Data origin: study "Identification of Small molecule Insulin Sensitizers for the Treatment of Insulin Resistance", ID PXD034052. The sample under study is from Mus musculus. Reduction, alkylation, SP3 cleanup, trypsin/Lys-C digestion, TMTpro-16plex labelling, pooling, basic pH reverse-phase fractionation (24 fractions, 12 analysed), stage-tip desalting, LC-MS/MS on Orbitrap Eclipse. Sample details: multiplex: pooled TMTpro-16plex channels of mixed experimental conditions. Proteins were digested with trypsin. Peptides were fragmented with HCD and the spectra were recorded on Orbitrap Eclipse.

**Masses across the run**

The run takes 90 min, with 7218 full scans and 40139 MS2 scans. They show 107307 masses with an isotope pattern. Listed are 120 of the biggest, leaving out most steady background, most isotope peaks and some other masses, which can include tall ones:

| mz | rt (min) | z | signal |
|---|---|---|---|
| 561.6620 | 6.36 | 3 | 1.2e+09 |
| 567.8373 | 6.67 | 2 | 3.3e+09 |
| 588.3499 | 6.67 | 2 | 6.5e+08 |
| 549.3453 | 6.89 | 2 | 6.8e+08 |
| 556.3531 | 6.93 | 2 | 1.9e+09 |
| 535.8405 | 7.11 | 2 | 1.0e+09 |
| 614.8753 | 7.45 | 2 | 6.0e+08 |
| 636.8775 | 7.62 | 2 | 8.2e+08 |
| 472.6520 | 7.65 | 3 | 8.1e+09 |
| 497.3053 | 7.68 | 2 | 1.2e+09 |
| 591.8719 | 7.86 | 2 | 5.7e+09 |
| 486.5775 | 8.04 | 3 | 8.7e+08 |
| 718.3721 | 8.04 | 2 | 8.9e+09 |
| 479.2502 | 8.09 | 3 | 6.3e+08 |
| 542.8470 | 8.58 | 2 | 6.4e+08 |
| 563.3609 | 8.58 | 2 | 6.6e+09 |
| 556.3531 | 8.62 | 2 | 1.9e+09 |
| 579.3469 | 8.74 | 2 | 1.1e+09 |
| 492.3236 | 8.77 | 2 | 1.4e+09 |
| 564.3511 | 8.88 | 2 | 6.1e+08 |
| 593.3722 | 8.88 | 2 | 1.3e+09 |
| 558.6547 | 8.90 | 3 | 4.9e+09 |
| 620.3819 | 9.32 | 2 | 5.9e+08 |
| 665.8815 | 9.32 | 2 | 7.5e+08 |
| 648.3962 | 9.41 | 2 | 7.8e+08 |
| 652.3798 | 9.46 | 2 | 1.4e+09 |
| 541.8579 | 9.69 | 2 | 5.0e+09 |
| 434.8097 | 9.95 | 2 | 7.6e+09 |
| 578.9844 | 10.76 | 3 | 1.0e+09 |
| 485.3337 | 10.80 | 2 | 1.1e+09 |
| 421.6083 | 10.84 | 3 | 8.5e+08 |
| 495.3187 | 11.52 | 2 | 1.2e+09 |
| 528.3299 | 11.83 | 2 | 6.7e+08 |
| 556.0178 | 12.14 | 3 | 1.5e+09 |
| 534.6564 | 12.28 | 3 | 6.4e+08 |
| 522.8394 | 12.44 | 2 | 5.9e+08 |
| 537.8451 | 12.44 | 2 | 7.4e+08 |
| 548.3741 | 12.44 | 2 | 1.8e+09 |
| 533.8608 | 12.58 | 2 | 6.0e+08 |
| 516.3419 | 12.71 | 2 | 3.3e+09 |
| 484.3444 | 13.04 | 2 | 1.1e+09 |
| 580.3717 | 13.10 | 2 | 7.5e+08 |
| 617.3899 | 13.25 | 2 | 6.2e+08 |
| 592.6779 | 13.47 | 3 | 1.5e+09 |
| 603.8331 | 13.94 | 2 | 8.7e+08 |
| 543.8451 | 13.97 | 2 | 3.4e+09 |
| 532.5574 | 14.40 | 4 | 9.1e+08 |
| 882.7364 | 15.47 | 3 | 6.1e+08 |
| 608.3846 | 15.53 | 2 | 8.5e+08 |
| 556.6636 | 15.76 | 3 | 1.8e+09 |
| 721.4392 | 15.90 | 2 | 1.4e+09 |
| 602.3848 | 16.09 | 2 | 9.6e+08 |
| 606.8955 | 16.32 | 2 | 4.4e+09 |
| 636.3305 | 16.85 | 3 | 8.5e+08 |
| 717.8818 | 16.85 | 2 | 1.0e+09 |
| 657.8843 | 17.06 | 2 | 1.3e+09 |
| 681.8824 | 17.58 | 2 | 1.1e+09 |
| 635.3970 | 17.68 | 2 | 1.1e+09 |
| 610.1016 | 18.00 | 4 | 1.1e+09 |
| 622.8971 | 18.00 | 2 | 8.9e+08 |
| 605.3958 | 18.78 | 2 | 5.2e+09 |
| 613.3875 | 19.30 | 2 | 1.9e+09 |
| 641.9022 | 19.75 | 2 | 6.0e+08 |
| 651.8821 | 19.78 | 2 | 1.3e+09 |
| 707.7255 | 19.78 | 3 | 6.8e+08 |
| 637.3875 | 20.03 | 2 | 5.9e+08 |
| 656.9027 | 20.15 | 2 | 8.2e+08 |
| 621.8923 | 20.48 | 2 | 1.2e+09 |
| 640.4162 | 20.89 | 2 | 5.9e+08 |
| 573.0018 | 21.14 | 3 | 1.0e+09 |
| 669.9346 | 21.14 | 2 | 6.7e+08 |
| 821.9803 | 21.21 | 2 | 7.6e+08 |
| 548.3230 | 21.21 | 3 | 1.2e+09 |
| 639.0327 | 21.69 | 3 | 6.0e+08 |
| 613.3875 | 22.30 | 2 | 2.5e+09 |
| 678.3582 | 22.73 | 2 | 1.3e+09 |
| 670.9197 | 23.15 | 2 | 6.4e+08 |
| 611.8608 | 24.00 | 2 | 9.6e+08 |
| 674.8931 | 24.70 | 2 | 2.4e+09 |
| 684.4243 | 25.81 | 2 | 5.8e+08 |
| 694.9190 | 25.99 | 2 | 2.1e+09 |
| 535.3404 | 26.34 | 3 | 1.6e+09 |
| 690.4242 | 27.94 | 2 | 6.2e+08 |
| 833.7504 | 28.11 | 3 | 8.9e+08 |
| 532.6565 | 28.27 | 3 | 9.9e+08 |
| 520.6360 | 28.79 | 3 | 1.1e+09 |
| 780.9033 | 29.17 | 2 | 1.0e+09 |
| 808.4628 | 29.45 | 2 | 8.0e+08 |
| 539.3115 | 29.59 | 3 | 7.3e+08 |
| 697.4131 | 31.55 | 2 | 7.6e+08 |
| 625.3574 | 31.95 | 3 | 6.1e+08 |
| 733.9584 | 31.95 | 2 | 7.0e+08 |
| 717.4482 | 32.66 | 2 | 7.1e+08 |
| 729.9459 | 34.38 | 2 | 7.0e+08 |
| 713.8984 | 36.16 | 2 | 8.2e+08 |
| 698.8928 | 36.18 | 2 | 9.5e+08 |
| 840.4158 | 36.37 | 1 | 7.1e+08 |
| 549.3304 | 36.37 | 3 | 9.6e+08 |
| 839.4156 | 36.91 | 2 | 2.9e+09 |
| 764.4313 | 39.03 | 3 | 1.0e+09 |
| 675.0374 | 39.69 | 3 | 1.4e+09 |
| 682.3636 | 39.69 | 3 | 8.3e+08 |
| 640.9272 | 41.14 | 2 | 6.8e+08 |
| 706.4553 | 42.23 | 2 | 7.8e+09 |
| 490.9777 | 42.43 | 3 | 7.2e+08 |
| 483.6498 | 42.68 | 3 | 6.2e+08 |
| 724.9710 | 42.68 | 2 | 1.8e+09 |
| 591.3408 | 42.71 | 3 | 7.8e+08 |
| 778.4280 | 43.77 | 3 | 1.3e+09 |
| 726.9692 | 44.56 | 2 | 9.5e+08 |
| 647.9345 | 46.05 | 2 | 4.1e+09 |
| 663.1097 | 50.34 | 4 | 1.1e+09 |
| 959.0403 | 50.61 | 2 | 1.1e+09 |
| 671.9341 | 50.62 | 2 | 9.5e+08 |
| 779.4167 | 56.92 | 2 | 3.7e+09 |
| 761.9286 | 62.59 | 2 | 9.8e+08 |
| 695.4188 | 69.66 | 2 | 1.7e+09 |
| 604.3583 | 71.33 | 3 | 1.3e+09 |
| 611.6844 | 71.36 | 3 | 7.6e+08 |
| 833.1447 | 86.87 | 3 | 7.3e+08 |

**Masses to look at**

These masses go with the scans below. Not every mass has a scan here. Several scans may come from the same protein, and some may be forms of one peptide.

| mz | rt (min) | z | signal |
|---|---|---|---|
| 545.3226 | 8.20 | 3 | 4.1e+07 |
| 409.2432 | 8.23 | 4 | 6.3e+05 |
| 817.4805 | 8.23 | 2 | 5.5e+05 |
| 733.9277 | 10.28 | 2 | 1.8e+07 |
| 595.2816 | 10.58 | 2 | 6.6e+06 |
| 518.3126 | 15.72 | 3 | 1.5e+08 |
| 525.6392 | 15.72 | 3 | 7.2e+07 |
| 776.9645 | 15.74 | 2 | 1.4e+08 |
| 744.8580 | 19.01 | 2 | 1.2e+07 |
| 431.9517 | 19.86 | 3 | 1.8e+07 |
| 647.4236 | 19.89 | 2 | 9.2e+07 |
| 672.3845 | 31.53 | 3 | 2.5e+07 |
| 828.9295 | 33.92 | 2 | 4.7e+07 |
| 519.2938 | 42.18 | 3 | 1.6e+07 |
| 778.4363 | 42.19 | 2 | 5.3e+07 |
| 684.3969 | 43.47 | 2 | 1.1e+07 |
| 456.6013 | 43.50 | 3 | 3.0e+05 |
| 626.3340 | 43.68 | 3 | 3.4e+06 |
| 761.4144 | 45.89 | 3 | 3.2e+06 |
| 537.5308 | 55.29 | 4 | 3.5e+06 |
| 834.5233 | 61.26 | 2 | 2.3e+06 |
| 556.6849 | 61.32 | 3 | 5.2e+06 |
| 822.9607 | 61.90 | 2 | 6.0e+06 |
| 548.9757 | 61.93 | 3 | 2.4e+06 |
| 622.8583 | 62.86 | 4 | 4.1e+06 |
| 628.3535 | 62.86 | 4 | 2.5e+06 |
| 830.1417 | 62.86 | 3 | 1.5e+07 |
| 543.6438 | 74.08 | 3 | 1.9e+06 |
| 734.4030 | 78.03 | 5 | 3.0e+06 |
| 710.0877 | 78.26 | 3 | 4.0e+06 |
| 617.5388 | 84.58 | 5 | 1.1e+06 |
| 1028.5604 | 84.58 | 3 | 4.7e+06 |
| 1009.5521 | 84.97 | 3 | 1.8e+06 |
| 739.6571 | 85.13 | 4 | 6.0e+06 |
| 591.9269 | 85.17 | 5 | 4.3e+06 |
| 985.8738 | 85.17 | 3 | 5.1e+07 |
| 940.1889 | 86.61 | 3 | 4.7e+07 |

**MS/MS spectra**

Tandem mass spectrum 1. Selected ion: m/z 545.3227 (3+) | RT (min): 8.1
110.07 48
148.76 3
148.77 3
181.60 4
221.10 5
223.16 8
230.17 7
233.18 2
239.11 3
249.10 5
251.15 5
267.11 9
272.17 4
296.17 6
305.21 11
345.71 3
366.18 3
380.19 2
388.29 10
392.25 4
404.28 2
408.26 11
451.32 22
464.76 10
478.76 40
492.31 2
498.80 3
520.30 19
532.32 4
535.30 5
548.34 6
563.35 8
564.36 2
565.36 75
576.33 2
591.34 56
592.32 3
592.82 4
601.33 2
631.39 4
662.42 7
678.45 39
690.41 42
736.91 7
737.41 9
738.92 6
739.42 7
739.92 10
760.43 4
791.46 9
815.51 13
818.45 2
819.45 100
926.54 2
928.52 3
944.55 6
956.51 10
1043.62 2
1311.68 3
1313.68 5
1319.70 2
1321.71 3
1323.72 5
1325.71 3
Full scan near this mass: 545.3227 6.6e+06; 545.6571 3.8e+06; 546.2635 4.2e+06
Leading candidate: [TMTpro]-SQAVEHINK[TMTpro]
Match probability: 99%
Fragment ions: 110.07 imm H; 223.16 internal HI-CO; 239.11 internal EH-CO; 249.10 internal EH-H2O; 251.15 internal HI; 267.11 internal EH; 305.21 cleaved tag; 366.18 internal VEH; 380.19 internal EHI; 392.25 b1; 408.26 y4++; 451.32 y1; 478.76 b6++; 492.31 a2; 520.30 b2; 535.30 b7++; 548.34 y2-NH3; 563.35 a3; 565.36 y2; 591.34 b3; 592.32 b8++; 662.42 a4; 678.45 y3; 690.41 b4; 791.46 a5; 815.51 y4; 819.45 b5; 926.54 y5-H2O; 928.52 a6; 944.55 y5; 956.51 b6; 1043.62 y6

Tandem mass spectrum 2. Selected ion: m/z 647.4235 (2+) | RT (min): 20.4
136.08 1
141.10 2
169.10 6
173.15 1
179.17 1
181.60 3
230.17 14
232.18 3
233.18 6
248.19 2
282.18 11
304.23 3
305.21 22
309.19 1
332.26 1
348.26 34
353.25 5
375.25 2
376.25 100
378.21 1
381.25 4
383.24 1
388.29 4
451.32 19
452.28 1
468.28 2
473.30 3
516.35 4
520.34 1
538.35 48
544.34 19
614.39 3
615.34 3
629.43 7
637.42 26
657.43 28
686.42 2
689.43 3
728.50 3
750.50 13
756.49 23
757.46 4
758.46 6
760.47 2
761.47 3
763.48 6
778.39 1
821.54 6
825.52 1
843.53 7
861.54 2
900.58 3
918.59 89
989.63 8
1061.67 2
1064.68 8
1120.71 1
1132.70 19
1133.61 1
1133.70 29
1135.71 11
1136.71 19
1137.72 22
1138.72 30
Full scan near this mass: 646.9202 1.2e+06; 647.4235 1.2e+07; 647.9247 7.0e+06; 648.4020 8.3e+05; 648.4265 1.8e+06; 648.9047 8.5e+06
Leading candidate: [TMTpro]-APALVSK[TMTpro]
Match probability: 99%
Fragment ions: 141.10 internal PA-CO; 169.10 internal PA; 282.18 internal PAL; 305.21 cleaved tag; 348.26 a1; 376.25 b1; 381.25 internal PALV; 451.32 y1; 468.28 internal PALVS; 473.30 b2; 516.35 a3; 520.34 y2-H2O; 538.35 y2; 544.34 b3; 629.43 a4; 637.42 y3; 657.43 b4; 728.50 a5; 750.50 y4; 756.49 b5; 821.54 y5; 825.52 b6-H2O; 843.53 b6; 900.58 y6-H2O; 918.59 y6

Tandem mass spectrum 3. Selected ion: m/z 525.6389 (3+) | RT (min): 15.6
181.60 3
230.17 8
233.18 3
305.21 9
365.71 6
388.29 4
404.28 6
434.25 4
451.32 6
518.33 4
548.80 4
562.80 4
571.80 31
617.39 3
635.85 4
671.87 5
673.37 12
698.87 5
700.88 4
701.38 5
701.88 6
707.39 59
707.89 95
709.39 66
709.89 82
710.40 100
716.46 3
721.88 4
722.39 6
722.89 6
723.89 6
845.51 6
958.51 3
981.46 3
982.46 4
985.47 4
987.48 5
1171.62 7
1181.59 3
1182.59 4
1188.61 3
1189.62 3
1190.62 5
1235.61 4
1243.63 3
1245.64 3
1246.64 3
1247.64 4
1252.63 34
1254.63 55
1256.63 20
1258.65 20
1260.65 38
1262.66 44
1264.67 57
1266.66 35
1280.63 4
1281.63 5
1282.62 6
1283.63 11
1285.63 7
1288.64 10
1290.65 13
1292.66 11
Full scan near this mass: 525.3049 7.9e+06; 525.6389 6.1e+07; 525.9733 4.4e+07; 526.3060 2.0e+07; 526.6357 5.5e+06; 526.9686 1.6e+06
Leading candidate: unidentified

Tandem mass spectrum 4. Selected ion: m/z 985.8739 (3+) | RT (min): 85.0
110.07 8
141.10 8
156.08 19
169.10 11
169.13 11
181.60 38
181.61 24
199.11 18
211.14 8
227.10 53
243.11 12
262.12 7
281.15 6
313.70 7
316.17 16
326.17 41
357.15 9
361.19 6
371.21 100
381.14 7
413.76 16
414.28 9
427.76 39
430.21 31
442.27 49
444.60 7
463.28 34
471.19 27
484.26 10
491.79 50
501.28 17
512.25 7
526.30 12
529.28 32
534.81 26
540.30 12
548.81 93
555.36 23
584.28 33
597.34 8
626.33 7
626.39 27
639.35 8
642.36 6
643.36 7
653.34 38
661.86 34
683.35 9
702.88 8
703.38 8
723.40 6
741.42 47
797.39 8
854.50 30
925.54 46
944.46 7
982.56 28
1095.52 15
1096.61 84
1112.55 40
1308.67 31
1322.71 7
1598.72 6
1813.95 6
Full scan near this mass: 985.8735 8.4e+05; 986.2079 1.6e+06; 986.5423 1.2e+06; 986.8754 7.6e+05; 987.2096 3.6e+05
Leading candidate: [TMTpro]-HIADLAGNPEVILPVPAFNVINGGSH
Match probability: 99%
Fragment ions: 110.07 imm H; 141.10 internal PA-CO; 156.08 y1; 169.10 internal PA; 199.11 internal PE-CO; 211.14 internal LP; 227.10 internal PE; 243.11 y2; 262.12 internal FN; 313.70 b3++; 316.17 internal PAF; 326.17 internal PEV; 357.15 y4; 361.19 internal FNV; 371.21 b4++; 414.28 a1; 427.76 b5++; 430.21 internal PAFN; 442.27 b1; 463.28 b6++; 471.19 y5; 491.79 b7++; 529.28 internal PAFNV; 540.30 b8-NH3++; 548.81 b8++; 555.36 b2; 584.28 y6; 597.34 b9++; 626.33 internal PVPAFN; 626.39 b3; 642.36 internal PAFNVI; 653.34 b10-NH3++; 661.86 b10++; 683.35 y7; 702.88 b11-NH3++; 703.38 b11-NH3++ isotope; 741.42 b4; 797.39 y8; 854.50 b5; 925.54 b6; 944.46 y9; 982.56 b7; 1095.52 y11-NH3; 1096.61 b8; 1112.55 y11; 1308.67 y13; 1322.71 b10

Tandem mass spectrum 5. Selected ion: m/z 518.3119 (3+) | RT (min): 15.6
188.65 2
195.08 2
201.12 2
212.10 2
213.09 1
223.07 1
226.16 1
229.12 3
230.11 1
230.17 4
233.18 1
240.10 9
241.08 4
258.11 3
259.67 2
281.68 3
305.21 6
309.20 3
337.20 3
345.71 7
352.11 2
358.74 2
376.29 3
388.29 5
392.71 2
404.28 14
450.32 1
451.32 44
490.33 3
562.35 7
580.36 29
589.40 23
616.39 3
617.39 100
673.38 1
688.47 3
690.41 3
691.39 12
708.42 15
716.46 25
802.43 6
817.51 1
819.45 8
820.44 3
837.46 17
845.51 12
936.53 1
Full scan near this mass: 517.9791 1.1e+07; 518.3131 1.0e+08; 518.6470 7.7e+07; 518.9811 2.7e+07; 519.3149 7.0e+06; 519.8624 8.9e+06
Leading candidate: [TMTpro]-VNVVEQEK[TMTpro]
Match probability: 99%
Fragment ions: 201.12 internal VE-CO; 226.16 y1++; 229.12 internal VE; 230.11 internal EQ-CO; 240.10 internal EQ-H2O; 258.11 internal EQ; 281.68 y2-H2O++; 305.21 cleaved tag; 345.71 y3-H2O++; 376.29 a1; 404.28 b1; 451.32 y1; 490.33 a2; 562.35 y2-H2O; 580.36 y2; 589.40 a3; 617.39 b3; 688.47 a4; 690.41 y3-H2O; 691.39 y3-NH3; 708.42 y3; 716.46 b4; 817.51 a5; 819.45 y4-H2O; 820.44 y4-NH3; 837.46 y4; 845.51 b5; 936.53 y5

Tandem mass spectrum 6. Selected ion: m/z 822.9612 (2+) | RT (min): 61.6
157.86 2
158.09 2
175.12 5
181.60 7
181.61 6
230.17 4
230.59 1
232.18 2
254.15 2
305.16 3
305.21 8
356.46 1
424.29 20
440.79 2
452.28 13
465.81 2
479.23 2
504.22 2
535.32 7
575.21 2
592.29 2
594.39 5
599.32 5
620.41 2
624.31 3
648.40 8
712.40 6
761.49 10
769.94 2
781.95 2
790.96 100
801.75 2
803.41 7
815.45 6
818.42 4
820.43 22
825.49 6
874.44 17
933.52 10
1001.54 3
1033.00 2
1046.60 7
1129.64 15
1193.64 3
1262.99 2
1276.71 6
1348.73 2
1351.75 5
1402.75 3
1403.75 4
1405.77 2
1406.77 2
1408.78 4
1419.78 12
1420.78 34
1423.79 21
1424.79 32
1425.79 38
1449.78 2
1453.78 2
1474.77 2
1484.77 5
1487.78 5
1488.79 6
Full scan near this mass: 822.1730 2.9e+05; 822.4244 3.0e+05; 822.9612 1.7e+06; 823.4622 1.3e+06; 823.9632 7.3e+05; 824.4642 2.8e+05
Leading candidate: [TMTpro]-FM[Oxidation]ILPVGASSFR
Match probability: 99%
Fragment ions: 158.09 y1-NH3; 175.12 y1; 254.15 internal PVG; 305.16 y2-NH3; 305.21 cleaved tag; 424.29 a1; 452.28 b1; 479.23 y4-NH3; 535.32 b2-CH4SO; 599.32 b2; 624.31 y6; 648.40 b3-CH4SO; 712.40 b3; 761.49 b4-CH4SO; 790.96 parent-CH4SO++; 803.41 y8-NH3; 820.43 y8; 825.49 b4; 933.52 y9; 1046.60 y10; 1129.64 y11-CH4SO; 1193.64 y11

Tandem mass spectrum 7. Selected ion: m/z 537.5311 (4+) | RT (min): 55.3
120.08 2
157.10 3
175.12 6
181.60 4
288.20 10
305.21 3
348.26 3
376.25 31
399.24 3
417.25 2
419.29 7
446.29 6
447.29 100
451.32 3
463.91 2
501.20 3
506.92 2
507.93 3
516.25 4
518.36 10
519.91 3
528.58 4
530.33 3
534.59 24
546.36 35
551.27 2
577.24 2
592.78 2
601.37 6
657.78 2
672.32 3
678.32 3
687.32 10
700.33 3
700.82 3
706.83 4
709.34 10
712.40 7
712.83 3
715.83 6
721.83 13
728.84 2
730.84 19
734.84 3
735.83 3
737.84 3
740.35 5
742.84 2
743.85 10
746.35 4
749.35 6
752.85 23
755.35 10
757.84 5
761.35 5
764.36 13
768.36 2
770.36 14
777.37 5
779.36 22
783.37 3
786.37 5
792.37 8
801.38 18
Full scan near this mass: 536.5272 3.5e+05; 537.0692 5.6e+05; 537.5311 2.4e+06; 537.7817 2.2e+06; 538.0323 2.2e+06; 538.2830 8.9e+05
Leading candidate: [TMTpro]-AAVPSGASTGIYEALELR and a calcium ion in place of two protons (+37.947 Da), position not fixed by the fragments
Match probability: 90%
Fragment ions: 175.12 y1; 288.20 y2; 305.21 cleaved tag; 348.26 a1; 376.25 b1; 399.24 y3-H2O; 417.25 y3; 419.29 a2; 447.29 b2; 518.36 a3; 530.33 y4; 546.36 b3; 551.27 y9++; 592.78 y10-H2O++; 601.37 y5; 672.32 y12-NH3++; 700.33 y13-H2O++; 700.82 y13-NH3++; 709.34 y13++; 743.85 y14-H2O++; 752.85 y14++; 768.36 y6; 792.37 y15-H2O++; 801.38 y15++

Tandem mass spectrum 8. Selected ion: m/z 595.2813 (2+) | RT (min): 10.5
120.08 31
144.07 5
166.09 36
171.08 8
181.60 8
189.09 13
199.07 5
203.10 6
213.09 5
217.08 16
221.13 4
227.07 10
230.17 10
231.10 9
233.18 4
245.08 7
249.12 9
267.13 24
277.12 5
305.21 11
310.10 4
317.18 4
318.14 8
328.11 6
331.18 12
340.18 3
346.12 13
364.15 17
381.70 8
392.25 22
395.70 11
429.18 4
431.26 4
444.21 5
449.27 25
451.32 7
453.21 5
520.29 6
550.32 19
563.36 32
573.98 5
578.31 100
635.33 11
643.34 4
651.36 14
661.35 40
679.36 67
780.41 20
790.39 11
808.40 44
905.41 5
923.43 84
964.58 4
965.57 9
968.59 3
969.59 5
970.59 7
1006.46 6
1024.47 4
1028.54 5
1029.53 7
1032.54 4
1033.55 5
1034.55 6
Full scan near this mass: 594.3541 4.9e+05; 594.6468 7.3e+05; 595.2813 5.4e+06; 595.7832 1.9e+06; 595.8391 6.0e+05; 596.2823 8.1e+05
Leading candidate: [TMTpro]-SGETEDTF
Match probability: 99%
Fragment ions: 120.08 imm F; 166.09 y1; 189.09 internal DT-CO; 199.07 internal DT-H2O; 203.10 internal ET-CO; 213.09 internal ET-H2O; 217.08 internal DT; 227.07 internal ED-H2O; 231.10 internal ET; 245.08 internal ED; 249.12 y2-H2O; 267.13 y2; 305.21 cleaved tag; 328.11 internal TED-H2O; 346.12 internal TED; 364.15 y3-H2O; 392.25 b1; 431.26 b2-H2O; 449.27 b2; 550.32 a3; 578.31 b3; 651.36 a4; 661.35 b4-H2O; 679.36 b4; 780.41 a5; 790.39 b5-H2O; 808.40 b5; 905.41 b6-H2O; 923.43 b6; 1006.46 b7-H2O; 1024.47 b7

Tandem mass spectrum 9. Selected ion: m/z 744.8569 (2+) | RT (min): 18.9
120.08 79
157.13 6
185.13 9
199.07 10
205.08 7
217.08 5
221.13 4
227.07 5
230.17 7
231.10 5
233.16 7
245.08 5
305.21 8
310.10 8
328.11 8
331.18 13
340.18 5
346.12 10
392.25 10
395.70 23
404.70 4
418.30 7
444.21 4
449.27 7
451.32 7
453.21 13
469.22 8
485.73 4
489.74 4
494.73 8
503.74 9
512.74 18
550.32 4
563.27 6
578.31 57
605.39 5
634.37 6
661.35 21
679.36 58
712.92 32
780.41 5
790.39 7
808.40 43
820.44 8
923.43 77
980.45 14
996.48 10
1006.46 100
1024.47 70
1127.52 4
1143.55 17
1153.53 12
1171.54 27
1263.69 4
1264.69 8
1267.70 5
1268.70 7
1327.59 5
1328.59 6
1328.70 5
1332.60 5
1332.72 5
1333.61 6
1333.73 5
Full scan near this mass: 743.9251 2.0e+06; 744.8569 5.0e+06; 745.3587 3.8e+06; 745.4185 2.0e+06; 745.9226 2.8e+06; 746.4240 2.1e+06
Compared with scan 8, the neutral mass is about 299.15 Da heavier. Recurring here: that scan's b1, b2, b3, b4, b5, b6 and b7.
Leading candidate: [TMTpro]-SGETEDTFIAD
Match probability: 99%
Fragment ions: 120.08 imm F; 157.13 internal IA-CO; 185.13 internal IA; 199.07 internal DT-H2O; 205.08 y2; 217.08 internal DT; 227.07 internal ED-H2O; 231.10 internal ET; 245.08 internal ED; 305.21 cleaved tag; 328.11 internal TED-H2O; 346.12 internal TED; 392.25 b1; 449.27 b2; 550.32 a3; 578.31 b3; 661.35 b4-H2O; 679.36 b4; 780.41 a5; 790.39 b5-H2O; 808.40 b5; 923.43 b6; 996.48 a7; 1006.46 b7-H2O; 1024.47 b7; 1143.55 a8; 1153.53 b8-H2O; 1171.54 b8

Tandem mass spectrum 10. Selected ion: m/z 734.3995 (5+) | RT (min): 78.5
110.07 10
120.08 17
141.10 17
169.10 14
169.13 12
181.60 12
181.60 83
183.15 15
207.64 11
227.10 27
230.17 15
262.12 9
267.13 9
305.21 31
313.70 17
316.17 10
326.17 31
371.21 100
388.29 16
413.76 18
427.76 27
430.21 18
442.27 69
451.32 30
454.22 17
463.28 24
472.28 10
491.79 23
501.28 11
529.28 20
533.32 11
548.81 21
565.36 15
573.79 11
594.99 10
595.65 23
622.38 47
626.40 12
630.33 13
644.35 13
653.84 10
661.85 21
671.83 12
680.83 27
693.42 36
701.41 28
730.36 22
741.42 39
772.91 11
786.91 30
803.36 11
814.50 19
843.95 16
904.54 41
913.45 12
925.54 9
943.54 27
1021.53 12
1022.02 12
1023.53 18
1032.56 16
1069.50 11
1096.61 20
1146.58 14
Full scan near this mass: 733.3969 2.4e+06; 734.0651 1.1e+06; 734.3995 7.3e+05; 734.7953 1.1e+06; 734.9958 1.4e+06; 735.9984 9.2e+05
Leading candidate: [TMTpro]-HIADLAGNPEVILPVPAFNVINGGSHAGNK[TMTpro] and a potassium ion in place of a proton (+37.956 Da), position not fixed by the fragments
Match probability: 40%
Fragment ions: 110.07 imm H; 120.08 imm F; 141.10 internal PA-CO; 169.10 internal PA; 262.12 internal FN; 305.21 cleaved tag; 313.70 b3++; 316.17 internal PAF; 371.21 b4++; 427.76 b5++; 430.21 internal PAFN; 442.27 b1; 451.32 y1; 463.28 b6++; 491.79 b7++; 529.28 internal PAFNV; 548.81 b8++; 565.36 y2; 622.38 y3; 626.40 b3; 671.83 b10-H2O++; 680.83 b10++; 693.42 y4; 730.36 b11++; 741.42 b4; 786.91 b12++; 925.54 b6; 1096.61 b8

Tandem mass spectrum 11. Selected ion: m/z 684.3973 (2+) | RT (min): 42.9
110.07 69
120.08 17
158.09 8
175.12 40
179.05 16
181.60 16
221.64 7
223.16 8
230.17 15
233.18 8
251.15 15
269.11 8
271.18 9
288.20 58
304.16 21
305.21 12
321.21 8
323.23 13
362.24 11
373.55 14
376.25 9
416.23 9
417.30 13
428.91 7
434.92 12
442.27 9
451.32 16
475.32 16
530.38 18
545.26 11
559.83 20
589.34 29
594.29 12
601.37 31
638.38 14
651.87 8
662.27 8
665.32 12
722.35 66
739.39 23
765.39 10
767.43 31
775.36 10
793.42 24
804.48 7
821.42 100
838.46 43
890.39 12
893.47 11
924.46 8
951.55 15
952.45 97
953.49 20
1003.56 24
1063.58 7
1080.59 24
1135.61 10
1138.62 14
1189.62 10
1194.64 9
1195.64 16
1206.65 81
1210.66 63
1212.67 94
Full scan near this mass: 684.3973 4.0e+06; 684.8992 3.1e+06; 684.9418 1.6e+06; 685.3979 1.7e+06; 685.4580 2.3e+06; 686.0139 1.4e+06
Compared with scan 7, the neutral mass is about 779.32 Da lighter. Shared peaks include that scan's y1, y2 and y5.
Leading candidate: [TMTpro]-GIYEALELR
Match probability: 99%
Fragment ions: 158.09 y1-NH3; 175.12 y1; 271.18 y2-NH3; 288.20 y2; 305.21 cleaved tag; 362.24 b1; 475.32 b2; 601.37 y5; 638.38 b3; 767.43 b4; 838.46 b5; 893.47 y7; 951.55 b6; 1080.59 b7

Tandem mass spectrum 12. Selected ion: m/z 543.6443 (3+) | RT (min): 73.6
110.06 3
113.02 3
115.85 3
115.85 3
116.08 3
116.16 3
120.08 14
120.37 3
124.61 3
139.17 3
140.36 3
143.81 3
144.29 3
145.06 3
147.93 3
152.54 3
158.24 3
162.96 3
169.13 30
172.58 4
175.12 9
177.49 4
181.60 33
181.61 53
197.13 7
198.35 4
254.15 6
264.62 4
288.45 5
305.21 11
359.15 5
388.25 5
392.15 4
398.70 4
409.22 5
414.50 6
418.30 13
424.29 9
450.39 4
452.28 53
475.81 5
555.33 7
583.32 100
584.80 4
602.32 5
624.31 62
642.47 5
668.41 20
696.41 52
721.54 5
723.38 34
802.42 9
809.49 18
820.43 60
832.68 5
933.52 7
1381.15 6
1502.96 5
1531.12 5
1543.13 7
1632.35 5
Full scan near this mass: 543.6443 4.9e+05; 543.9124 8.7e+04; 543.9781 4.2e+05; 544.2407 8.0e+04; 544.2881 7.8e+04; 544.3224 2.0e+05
Relative to scan 6, the neutral mass is about 16.00 Da lighter. Recurring here: scan 6's b1, y1, y6, y8 and y9. Moved by the same mass: scan 6's b2 to 583.32, b3 to 696.41, b4 to 809.49.
Leading candidate: [TMTpro]-FMILPVGASSFR
Match probability: 99%
Fragment ions: 120.08 imm F; 169.13 internal PV-CO; 175.12 y1; 197.13 internal PV; 254.15 internal PVG; 305.21 cleaved tag; 409.22 y3; 424.29 a1; 452.28 b1; 555.33 a2; 583.32 b2; 624.31 y6; 668.41 a3; 696.41 b3; 723.38 y7; 802.42 y8-H2O; 809.49 b4; 820.43 y8; 933.52 y9

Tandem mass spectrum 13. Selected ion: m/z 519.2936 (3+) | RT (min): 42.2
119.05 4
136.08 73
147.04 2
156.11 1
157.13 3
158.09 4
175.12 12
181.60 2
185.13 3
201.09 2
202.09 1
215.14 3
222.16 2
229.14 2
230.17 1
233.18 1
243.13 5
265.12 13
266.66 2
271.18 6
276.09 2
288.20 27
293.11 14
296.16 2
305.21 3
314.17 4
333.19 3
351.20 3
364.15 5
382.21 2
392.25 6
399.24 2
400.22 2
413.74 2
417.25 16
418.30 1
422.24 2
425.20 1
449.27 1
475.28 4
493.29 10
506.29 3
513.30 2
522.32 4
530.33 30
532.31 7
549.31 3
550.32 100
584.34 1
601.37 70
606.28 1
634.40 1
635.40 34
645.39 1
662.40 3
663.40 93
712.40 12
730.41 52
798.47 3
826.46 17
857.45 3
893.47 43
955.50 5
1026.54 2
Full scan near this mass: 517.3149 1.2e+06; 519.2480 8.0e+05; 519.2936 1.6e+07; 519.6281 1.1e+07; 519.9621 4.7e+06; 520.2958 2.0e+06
Against scan 11, the neutral mass is about 188.08 Da heavier. Recurring here: that scan's y1, y2, y5 and y7. Moved by the same mass: that scan's b1 to 550.32 (b3 here), b2 to 663.40 (b4 here), b3 to 826.46 (b5 here), b4 to 955.50 (b6 here), b5 to 1026.54 (b7 here).
Leading candidate: [TMTpro]-STGIYEALELR
Match probability: 99%
Fragment ions: 136.08 imm Y; 157.13 internal AL-CO; 158.09 y1-NH3; 175.12 y1; 185.13 internal AL; 201.09 internal EA; 215.14 internal LE-CO; 243.13 internal LE; 265.12 internal YE-CO; 271.18 y2-NH3; 288.20 y2; 293.11 internal YE; 296.16 internal EAL-H2O; 305.21 cleaved tag; 314.17 internal EAL; 364.15 internal YEA; 392.25 b1; 399.24 y3-H2O; 400.22 y3-NH3; 417.25 y3; 475.28 b2-H2O; 493.29 b2; 513.30 y4-NH3; 522.32 a3; 530.33 y4; 532.31 b3-H2O; 550.32 b3; 584.34 y5-NH3; 601.37 y5; 635.40 a4; 645.39 b4-H2O; 663.40 b4; 712.40 y6-H2O; 730.41 y6; 798.47 a5; 826.46 b5; 893.47 y7; 955.50 b6; 1026.54 b7

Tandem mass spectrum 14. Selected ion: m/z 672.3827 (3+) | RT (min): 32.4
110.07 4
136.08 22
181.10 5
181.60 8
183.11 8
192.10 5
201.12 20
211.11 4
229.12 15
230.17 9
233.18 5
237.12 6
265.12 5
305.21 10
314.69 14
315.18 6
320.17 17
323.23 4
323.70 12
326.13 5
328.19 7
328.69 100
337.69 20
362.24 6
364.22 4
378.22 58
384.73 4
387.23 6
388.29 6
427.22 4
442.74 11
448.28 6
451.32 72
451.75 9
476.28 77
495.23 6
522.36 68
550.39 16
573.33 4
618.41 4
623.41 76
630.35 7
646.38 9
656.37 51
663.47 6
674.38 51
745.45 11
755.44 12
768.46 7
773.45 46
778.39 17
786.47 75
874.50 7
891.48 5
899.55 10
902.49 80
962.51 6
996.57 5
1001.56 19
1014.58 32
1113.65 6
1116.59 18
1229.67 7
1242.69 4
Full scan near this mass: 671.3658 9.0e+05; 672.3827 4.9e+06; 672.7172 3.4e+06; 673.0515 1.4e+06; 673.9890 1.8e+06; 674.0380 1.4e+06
Leading candidate: [TMTpro]-GNPTVEVDLYTAK[TMTpro]
Match probability: 99%
Fragment ions: 136.08 imm Y; 183.11 internal TV-H2O; 201.12 internal TV; 211.11 internal VE-H2O; 229.12 internal VE; 237.12 internal YT-CO; 265.12 internal YT; 305.21 cleaved tag; 328.19 internal VEV; 362.24 b1; 384.73 y4-H2O++; 427.22 internal PTVE; 448.28 a2; 451.32 y1; 476.28 b2; 522.36 y2; 573.33 b3; 623.41 y3; 646.38 a4; 656.37 b4-H2O; 674.38 b4; 745.45 a5; 755.44 b5-H2O; 768.46 y4-H2O; 773.45 b5; 786.47 y4; 874.50 a6; 899.55 y5; 902.49 b6; 996.57 y6-H2O; 1001.56 b7; 1014.58 y6; 1113.65 y7; 1116.59 b8; 1229.67 b9; 1242.69 y8

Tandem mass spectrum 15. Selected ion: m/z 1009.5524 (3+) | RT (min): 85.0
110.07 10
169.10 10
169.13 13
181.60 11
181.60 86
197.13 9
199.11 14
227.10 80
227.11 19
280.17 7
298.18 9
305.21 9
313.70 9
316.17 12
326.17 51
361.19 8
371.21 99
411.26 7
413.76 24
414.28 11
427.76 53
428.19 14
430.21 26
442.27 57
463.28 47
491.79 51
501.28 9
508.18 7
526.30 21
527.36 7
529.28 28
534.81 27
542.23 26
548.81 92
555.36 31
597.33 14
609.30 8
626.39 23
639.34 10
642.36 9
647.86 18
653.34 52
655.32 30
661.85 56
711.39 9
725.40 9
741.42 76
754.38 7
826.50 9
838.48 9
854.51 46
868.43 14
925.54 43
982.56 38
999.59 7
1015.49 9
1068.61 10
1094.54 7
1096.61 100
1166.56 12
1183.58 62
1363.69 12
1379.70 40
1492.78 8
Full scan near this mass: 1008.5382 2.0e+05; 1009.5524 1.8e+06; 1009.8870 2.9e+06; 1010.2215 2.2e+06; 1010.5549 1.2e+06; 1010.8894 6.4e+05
Relative to scan 4, the neutral mass is about 71.04 Da heavier. Shared peaks include that scan's b6, b6++, b7, b7++, b8, b8++, b9++ and b10++. Shifted by that mass: scan 4's y1 to 227.11 (y2 here), y4 to 428.19 (y5 here), y5 to 542.23 (y6 here), y6 to 655.32 (y7 here), y7 to 754.38 (y8 here).
Leading candidate: [TMTpro]-HIADLAGNPEVILPVPAFNVINGGSHA
Match probability: 99%
Fragment ions: 110.07 imm H; 169.10 internal PA; 169.13 internal PV-CO; 197.13 internal PV; 199.11 internal PE-CO; 227.10 internal PE; 227.11 y2; 305.21 cleaved tag; 313.70 b3++; 316.17 internal PAF; 326.17 internal PEV; 361.19 internal FNV; 371.21 b4++; 414.28 a1; 427.76 b5++; 428.19 y5; 430.21 internal PAFN; 442.27 b1; 463.28 b6++; 491.79 b7++; 527.36 a2; 529.28 internal PAFNV; 542.23 y6; 548.81 b8++; 555.36 b2; 597.33 b9++; 626.39 b3; 642.36 internal PAFNVI; 653.34 b10-NH3++; 655.32 y7; 661.85 b10++; 711.39 b11++; 741.42 b4; 754.38 y8; 854.51 b5; 868.43 y9; 925.54 b6; 982.56 b7; 1015.49 y10; 1068.61 a8; 1096.61 b8; 1166.56 y12-NH3; 1183.58 y12; 1379.70 y14; 1492.78 y15

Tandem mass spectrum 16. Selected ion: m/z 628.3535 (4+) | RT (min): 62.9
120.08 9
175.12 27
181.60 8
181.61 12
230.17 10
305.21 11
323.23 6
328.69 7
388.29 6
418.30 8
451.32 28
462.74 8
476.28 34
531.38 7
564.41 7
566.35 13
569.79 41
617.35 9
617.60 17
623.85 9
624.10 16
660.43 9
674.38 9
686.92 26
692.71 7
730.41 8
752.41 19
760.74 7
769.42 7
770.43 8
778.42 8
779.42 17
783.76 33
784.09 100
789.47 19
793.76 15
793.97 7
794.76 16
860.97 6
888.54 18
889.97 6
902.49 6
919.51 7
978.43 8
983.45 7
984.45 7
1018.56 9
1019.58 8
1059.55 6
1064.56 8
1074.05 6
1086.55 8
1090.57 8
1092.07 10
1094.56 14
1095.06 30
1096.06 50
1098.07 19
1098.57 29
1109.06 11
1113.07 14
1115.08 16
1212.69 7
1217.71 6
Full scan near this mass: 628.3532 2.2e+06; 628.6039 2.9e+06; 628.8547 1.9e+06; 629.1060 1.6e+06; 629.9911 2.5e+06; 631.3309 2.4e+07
Leading candidate: [TMTpro]-GNPTVEVDLYTAK[TMTpro]GLFR + a sodium ion in place of a proton (+21.982 Da) (site open)
Match probability: 40%
Fragment ions: 120.08 imm F; 175.12 y1; 305.21 cleaved tag; 476.28 b2; 623.85 parent-H2O++++; 624.10 parent-NH3++++; 674.38 b4; 686.92 y9++; 860.97 y12-NH3++; 902.49 b6

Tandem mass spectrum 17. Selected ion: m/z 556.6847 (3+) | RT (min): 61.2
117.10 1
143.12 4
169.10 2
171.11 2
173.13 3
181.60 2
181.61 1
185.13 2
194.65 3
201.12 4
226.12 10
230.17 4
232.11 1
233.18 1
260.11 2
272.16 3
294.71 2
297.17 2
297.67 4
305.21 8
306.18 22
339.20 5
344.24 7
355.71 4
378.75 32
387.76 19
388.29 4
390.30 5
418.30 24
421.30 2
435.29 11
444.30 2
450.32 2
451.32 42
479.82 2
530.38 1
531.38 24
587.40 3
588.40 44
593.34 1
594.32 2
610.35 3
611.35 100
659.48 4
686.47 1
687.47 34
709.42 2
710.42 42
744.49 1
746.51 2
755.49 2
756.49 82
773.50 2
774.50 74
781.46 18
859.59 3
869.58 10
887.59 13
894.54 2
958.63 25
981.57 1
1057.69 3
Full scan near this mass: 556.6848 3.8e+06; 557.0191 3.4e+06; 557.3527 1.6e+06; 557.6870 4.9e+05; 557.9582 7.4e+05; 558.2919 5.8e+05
Leading candidate: [TMTpro]-ILGVSLAVC[Carbamidomethyl]K[TMTpro]
Match probability: 99%
Fragment ions: 143.12 internal LG-CO; 171.11 internal LG; 173.13 internal SL-CO; 185.13 internal LA; 201.12 internal SL; 232.11 internal VC[Carbamidomethyl]-CO; 260.11 internal VC[Carbamidomethyl]; 272.16 internal SLA; 297.67 y2-NH3++; 305.21 cleaved tag; 306.18 y2++; 355.71 y3++; 390.30 a1; 418.30 b1; 451.32 y1; 531.38 b2; 588.40 b3; 593.34 y2-H2O; 594.32 y2-NH3; 611.35 y2; 659.48 a4; 687.47 b4; 710.42 y3; 746.51 a5; 756.49 b5-H2O; 774.50 b5; 781.46 y4; 859.59 a6; 869.58 b6-H2O; 887.59 b6; 894.54 y5; 958.63 b7; 981.57 y6; 1057.69 b8

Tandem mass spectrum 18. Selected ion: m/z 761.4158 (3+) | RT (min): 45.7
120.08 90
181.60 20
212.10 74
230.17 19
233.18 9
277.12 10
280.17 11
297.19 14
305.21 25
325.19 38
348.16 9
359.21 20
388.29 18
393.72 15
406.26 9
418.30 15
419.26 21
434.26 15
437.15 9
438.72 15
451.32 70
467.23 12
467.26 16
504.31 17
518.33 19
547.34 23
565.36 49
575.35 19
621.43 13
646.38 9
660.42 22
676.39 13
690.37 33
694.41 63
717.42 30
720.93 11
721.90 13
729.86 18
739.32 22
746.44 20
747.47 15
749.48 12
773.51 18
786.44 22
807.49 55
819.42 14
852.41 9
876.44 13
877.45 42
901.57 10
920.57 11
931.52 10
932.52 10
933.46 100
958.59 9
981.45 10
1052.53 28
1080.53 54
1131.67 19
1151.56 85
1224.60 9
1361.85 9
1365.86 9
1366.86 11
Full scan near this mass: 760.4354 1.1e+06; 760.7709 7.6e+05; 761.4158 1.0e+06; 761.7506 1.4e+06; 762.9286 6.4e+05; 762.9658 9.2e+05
Leading candidate: [TMTpro]-NVGDEGGFAPNILENK[TMTpro]
Match probability: 99%
Fragment ions: 120.08 imm F; 212.10 internal PN; 305.21 cleaved tag; 325.19 internal PNI; 419.26 b1; 451.32 y1; 518.33 b2; 565.36 y2; 575.35 b3; 676.39 y3-H2O; 690.37 b4; 694.41 y3; 807.49 y4; 819.42 b5; 876.44 b6; 920.57 y5; 933.46 b7; 1052.53 a8; 1080.53 b8; 1131.67 y7; 1151.56 b9

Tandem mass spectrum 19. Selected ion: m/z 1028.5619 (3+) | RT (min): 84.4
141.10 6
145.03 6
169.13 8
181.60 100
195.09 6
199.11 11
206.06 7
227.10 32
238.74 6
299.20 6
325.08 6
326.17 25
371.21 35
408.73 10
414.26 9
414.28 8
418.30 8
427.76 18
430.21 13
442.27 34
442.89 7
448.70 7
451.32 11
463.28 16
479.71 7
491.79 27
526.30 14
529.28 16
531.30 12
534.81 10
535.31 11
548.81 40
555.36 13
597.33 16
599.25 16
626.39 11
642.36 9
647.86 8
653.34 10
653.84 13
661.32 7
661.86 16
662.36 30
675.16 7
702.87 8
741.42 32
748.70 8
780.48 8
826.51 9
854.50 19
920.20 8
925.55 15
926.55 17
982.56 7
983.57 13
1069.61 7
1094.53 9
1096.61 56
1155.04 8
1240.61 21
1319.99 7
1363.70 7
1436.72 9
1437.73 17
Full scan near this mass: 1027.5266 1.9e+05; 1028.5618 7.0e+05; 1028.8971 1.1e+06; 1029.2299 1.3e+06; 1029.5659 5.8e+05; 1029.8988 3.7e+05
Relative to scan 15, the neutral mass is about 57.03 Da heavier. The peaks in common include that scan's b6, b6++, b7, b7++, b8, b8++, b9++ and b10++. Shifted by that mass: that scan's y6 to 599.25 (y7 here), y12 to 1240.61 (y13 here), y14 to 1436.72 (y15 here).
Leading candidate: [TMTpro]-HIADLAGNPEVILPVPAFNVINGGSHAG
Match probability: 90%
Fragment ions: 199.11 internal PE-CO; 227.10 internal PE; 326.17 internal PEV; 371.21 b4++; 414.28 a1; 427.76 b5++; 430.21 internal PAFN; 442.27 b1; 463.28 b6++; 491.79 b7++; 529.28 internal PAFNV; 548.81 b8++; 555.36 b2; 597.33 b9++; 599.25 y7; 626.39 b3; 642.36 internal PAFNVI; 653.34 b10-NH3++; 653.84 b10-NH3++ isotope; 661.86 b10++; 702.87 b11-NH3++; 741.42 b4; 826.51 a5; 854.50 b5; 925.55 b6; 926.55 b6 isotope; 982.56 b7; 1096.61 b8; 1240.61 y13; 1436.72 y15

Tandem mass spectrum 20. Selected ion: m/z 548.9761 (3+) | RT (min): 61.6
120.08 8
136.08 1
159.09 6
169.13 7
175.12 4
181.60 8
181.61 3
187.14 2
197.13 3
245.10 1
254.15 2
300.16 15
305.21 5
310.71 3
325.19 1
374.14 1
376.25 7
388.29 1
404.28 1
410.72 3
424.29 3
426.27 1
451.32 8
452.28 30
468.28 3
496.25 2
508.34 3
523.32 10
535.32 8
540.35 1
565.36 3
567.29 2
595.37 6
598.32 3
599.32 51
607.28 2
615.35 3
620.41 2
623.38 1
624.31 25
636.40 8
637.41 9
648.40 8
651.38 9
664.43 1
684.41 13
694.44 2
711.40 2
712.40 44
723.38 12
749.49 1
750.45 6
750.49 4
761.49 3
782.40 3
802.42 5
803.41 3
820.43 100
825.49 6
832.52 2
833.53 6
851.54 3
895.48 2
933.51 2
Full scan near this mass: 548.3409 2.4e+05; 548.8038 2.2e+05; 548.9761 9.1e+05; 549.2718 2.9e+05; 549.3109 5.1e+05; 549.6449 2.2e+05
Same neutral mass as scan 6, in a different charge state and at about the same time. Recurring here: scan 6's b1, b2, b3, b4, y1, y6, y8 and y9.
Leading candidate: [TMTpro]-FM[Oxidation]ILPVGASSFR
Match probability: 99%
Fragment ions: 120.08 imm F; 169.13 internal PV-CO; 175.12 y1; 197.13 internal PV; 254.15 internal PVG; 305.21 cleaved tag; 325.19 internal PVGA; 410.72 y8++; 424.29 a1; 452.28 b1; 496.25 y4; 535.32 b2-CH4SO; 567.29 y5; 599.32 b2; 607.28 y6-NH3; 624.31 y6; 648.40 b3-CH4SO; 684.41 a3; 712.40 b3; 723.38 y7; 761.49 b4-CH4SO; 802.42 y8-H2O; 803.41 y8-NH3; 820.43 y8; 825.49 b4; 933.51 y9

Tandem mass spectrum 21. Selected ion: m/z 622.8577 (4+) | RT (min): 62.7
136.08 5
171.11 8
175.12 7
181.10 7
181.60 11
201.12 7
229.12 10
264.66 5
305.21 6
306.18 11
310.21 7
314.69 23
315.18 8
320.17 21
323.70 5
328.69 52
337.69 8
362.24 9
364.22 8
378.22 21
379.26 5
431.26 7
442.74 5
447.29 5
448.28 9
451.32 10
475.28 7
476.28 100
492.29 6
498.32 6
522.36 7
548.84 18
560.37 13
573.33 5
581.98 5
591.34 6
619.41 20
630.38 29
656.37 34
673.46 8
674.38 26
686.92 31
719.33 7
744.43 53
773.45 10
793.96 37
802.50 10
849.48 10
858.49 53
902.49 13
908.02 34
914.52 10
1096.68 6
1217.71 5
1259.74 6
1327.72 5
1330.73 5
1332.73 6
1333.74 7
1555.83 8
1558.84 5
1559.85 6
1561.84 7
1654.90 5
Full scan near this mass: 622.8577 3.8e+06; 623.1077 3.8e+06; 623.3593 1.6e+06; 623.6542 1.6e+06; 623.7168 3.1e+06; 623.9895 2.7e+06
Against scan 14, the neutral mass is about 473.28 Da heavier. The peaks in common include scan 14's b1, b2, b3, b4, b5 and b6. Shifted by that mass: that scan's y3 to 1096.68 (y7 here), y4 to 1259.74 (y8 here).
Leading candidate: [TMTpro]-GNPTVEVDLYTAK[TMTpro]GLFR
Match probability: 99%
Fragment ions: 136.08 imm Y; 171.11 internal GL; 175.12 y1; 201.12 internal TV; 229.12 internal VE; 305.21 cleaved tag; 362.24 b1; 448.28 a2; 476.28 b2; 492.29 y4; 498.32 y6++; 548.84 y7++; 573.33 b3; 630.38 y8++; 656.37 b4-H2O; 674.38 b4; 686.92 y9++; 744.43 y10++; 773.45 b5; 793.96 y11++; 849.48 y12-H2O++; 858.49 y12++; 902.49 b6; 908.02 y13++; 1096.68 y7; 1259.74 y8

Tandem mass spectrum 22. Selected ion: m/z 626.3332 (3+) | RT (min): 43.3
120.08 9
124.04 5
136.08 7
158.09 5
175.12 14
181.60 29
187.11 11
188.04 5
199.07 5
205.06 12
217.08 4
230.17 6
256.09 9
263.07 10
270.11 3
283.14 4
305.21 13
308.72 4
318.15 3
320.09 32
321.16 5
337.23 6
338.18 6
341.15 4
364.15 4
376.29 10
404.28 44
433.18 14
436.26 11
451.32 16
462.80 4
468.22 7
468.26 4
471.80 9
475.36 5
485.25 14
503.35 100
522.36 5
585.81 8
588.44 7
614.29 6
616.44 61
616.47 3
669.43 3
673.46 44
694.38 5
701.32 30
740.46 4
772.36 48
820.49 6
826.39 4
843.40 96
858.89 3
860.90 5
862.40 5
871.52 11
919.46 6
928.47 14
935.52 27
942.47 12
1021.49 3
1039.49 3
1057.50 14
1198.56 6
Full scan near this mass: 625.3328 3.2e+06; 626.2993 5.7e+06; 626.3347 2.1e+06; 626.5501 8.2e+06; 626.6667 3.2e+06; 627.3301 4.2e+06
Leading candidate: [TMTpro]-VVIGM[Oxidation]DVAASEFYR
Match probability: 99%
Fragment ions: 120.08 imm F; 136.08 imm Y; 158.09 y1-NH3; 175.12 y1; 199.07 internal SE-H2O; 205.06 internal GM[Oxidation]; 217.08 internal SE; 263.07 internal M[Oxidation]D; 305.21 cleaved tag; 318.15 internal IGM[Oxidation]; 320.09 internal GM[Oxidation]D; 321.16 y2-NH3; 338.18 y2; 364.15 internal SEF; 376.29 a1; 404.28 b1; 433.18 internal IGM[Oxidation]D; 468.22 y3-NH3; 475.36 a2; 485.25 y3; 503.35 b2; 588.44 a3; 614.29 y4; 616.44 b3; 673.46 b4; 701.32 y5; 772.36 y6; 820.49 b5; 843.40 y7; 871.52 b6-CH4SO; 935.52 b6; 942.47 y8; 1039.49 y9-H2O; 1057.50 y9

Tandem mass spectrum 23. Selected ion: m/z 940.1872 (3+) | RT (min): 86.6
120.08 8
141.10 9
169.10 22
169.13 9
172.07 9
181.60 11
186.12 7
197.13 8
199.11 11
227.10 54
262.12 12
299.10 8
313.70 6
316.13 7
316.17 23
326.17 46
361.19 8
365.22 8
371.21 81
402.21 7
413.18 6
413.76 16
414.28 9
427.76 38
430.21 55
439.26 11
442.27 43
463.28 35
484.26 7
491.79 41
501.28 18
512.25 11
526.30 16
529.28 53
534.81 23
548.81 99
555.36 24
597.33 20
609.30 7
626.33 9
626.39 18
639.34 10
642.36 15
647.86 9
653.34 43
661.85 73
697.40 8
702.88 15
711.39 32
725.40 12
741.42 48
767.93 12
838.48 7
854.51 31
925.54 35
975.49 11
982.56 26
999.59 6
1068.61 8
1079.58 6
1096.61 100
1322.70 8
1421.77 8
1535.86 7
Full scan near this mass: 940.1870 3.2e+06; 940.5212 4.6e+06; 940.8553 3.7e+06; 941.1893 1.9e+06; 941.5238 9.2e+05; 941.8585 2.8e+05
Against scan 4, this peptide measures about 137.06 Da lighter. The peaks in common include that scan's b6++, b7, b7++, b8, b8++, b9++, b10 and b10++. Shifted by that mass: scan 4's y11 to 975.49 (y10 here).
Leading candidate: [TMTpro]-HIADLAGNPEVILPVPAFNVINGGS
Match probability: 99%
Fragment ions: 120.08 imm F; 141.10 internal PA-CO; 169.10 internal PA; 169.13 internal PV-CO; 172.07 internal GN; 197.13 internal PV; 199.11 internal PE-CO; 227.10 internal PE; 262.12 internal FN; 313.70 b3++; 316.13 y4-H2O; 316.17 internal PAF; 326.17 internal PEV; 361.19 internal FNV; 365.22 internal PVPA; 371.21 b4++; 414.28 a1; 427.76 b5++; 430.21 internal PAFN; 439.26 internal PEVI; 442.27 b1; 463.28 b6++; 491.79 b7++; 529.28 internal PAFNV; 548.81 b8++; 555.36 b2; 597.33 b9++; 626.33 internal PVPAFN; 626.39 b3; 642.36 internal PAFNVI; 653.34 b10-NH3++; 661.85 b10++; 702.88 b11-NH3++; 711.39 b11++; 741.42 b4; 767.93 b12++; 854.51 b5; 925.54 b6; 975.49 y10; 982.56 b7; 1068.61 a8; 1079.58 b8-NH3; 1096.61 b8; 1322.70 b10; 1421.77 b11

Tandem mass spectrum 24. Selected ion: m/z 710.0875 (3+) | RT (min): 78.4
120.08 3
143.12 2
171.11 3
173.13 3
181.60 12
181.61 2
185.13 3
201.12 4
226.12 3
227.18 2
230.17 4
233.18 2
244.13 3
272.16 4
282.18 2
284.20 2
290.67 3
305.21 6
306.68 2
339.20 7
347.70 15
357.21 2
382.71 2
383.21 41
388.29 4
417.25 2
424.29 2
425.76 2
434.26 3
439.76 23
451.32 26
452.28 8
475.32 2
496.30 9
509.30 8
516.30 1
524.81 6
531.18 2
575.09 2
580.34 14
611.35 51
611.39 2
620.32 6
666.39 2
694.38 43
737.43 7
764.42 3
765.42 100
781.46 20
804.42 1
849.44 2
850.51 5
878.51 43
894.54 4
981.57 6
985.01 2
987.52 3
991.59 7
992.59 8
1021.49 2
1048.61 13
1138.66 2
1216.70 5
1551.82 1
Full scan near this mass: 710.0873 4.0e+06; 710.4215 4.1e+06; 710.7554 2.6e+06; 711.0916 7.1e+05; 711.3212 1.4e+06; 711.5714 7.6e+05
Relative to scan 17, the neutral mass is about 460.21 Da heavier. The peaks in common include scan 17's y1, y2, y4, y5 and y6. Moved by the same mass: that scan's b1 to 878.51 (b6 here), b2 to 991.59 (b7 here), b3 to 1048.61 (b8 here).
Leading candidate: [TMTpro]-FGANAILGVSLAVC[Carbamidomethyl]K[TMTpro]
Match probability: 99%
Fragment ions: 120.08 imm F; 143.12 internal LG-CO; 171.11 internal LG; 173.13 internal SL-CO; 185.13 internal AI; 201.12 internal SL; 226.12 internal GVS-H2O; 227.18 internal IL; 244.13 internal GVS; 272.16 internal SLA; 284.20 internal ILG; 305.21 cleaved tag; 357.21 internal LGVS; 424.29 a1; 451.32 y1; 452.28 b1; 509.30 b2; 580.34 b3; 611.35 y2; 666.39 a4; 694.38 b4; 737.43 a5; 765.42 b5; 781.46 y4; 850.51 a6; 878.51 b6; 894.54 y5; 981.57 y6; 991.59 b7; 992.59 b7 isotope; 1048.61 b8; 1216.70 b10-H2O

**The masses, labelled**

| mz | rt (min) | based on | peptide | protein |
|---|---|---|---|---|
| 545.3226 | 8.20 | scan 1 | [TMTpro]-SQAVEHINK[TMTpro] | Eno1 |
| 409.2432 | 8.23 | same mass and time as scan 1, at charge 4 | [TMTpro]-SQAVEHINK[TMTpro] | Eno1 |
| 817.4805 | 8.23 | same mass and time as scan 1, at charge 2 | [TMTpro]-SQAVEHINK[TMTpro] | Eno1 |
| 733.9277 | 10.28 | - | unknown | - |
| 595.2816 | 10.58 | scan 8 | [TMTpro]-SGETEDTF | Eno1 (or a close relative) |
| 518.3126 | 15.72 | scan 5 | [TMTpro]-VNVVEQEK[TMTpro] | Eno1 |
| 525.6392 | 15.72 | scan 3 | unknown | - |
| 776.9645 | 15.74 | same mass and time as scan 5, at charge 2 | [TMTpro]-VNVVEQEK[TMTpro] | Eno1 |
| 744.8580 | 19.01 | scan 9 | [TMTpro]-SGETEDTFIAD | Eno1 (or a close relative) |
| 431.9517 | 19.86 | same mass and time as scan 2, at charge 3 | [TMTpro]-APALVSK[TMTpro] | Eno1 |
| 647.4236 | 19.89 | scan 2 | [TMTpro]-APALVSK[TMTpro] | Eno1 |
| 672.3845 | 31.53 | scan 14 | [TMTpro]-GNPTVEVDLYTAK[TMTpro] | Eno1 (or a close relative) |
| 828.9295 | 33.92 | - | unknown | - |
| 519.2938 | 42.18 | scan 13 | [TMTpro]-STGIYEALELR | Eno1 (or a close relative) |
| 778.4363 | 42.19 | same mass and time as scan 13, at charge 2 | [TMTpro]-STGIYEALELR | Eno1 (or a close relative) |
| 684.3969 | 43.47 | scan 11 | [TMTpro]-GIYEALELR | Eno1 (or a close relative) |
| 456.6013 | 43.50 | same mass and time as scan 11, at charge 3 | [TMTpro]-GIYEALELR | Eno1 (or a close relative) |
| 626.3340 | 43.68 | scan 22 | [TMTpro]-VVIGM[Oxidation]DVAASEFYR | Eno1 (or a close relative) |
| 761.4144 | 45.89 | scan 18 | [TMTpro]-NVGDEGGFAPNILENK[TMTpro] | Eno1 |
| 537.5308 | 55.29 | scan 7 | [TMTpro]-AAVPSGASTGIYEALELR plus a calcium ion in place of two protons (+37.947 Da), site not determined | Eno1 (or a close relative) |
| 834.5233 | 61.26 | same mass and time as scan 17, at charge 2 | [TMTpro]-ILGVSLAVC[Carbamidomethyl]K[TMTpro] | Eno1 (or a close relative) |
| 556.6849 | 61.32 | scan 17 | [TMTpro]-ILGVSLAVC[Carbamidomethyl]K[TMTpro] | Eno1 (or a close relative) |
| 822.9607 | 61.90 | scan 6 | [TMTpro]-FM[Oxidation]ILPVGASSFR | Eno1 |
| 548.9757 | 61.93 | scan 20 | [TMTpro]-FM[Oxidation]ILPVGASSFR | Eno1 |
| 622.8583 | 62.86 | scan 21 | [TMTpro]-GNPTVEVDLYTAK[TMTpro]GLFR | Eno1 (or a close relative) |
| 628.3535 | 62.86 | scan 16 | [TMTpro]-GNPTVEVDLYTAK[TMTpro]GLFR with a sodium ion in place of a proton (+21.982 Da) (unlocalised) (only a guess) | Eno1 (or a close relative), if the peptide is right |
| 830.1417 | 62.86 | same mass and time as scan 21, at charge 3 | [TMTpro]-GNPTVEVDLYTAK[TMTpro]GLFR | Eno1 (or a close relative) |
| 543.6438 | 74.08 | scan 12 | [TMTpro]-FMILPVGASSFR | Eno1 |
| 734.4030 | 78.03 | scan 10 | [TMTpro]-HIADLAGNPEVILPVPAFNVINGGSHAGNK[TMTpro] plus a potassium ion in place of a proton (+37.956 Da), site not determined (only a guess) | Eno1, if the peptide is right |
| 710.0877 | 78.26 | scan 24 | [TMTpro]-FGANAILGVSLAVC[Carbamidomethyl]K[TMTpro] | Eno1 (or a close relative) |
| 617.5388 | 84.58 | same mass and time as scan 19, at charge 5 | [TMTpro]-HIADLAGNPEVILPVPAFNVINGGSHAG | Eno1 |
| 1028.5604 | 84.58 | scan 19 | [TMTpro]-HIADLAGNPEVILPVPAFNVINGGSHAG | Eno1 |
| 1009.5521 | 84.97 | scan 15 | [TMTpro]-HIADLAGNPEVILPVPAFNVINGGSHA | Eno1 |
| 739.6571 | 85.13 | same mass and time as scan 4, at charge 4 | [TMTpro]-HIADLAGNPEVILPVPAFNVINGGSH | Eno1 |
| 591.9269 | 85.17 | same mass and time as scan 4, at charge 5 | [TMTpro]-HIADLAGNPEVILPVPAFNVINGGSH | Eno1 |
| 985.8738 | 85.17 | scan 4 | [TMTpro]-HIADLAGNPEVILPVPAFNVINGGSH | Eno1 |
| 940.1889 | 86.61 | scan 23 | [TMTpro]-HIADLAGNPEVILPVPAFNVINGGS | Eno1 |

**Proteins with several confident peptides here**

- Scans 1, 2, 4, 5, 6, 7, 8, 9, 11, 12, 13, 14, 15, 17, 18, 19, 20, 21, 22, 23 and 24: 19 peptides of Alpha-enolase (Eno1, P17182). These scans cover residues 16-50, 63-71, 74-80, 82-89, 106-120, 133-160, 168-179, 206-221, 240-253 and 373-383 of its 434 residues. 10 of the peptides could also come from a close relative. Scans 10 and 16 may belong here too.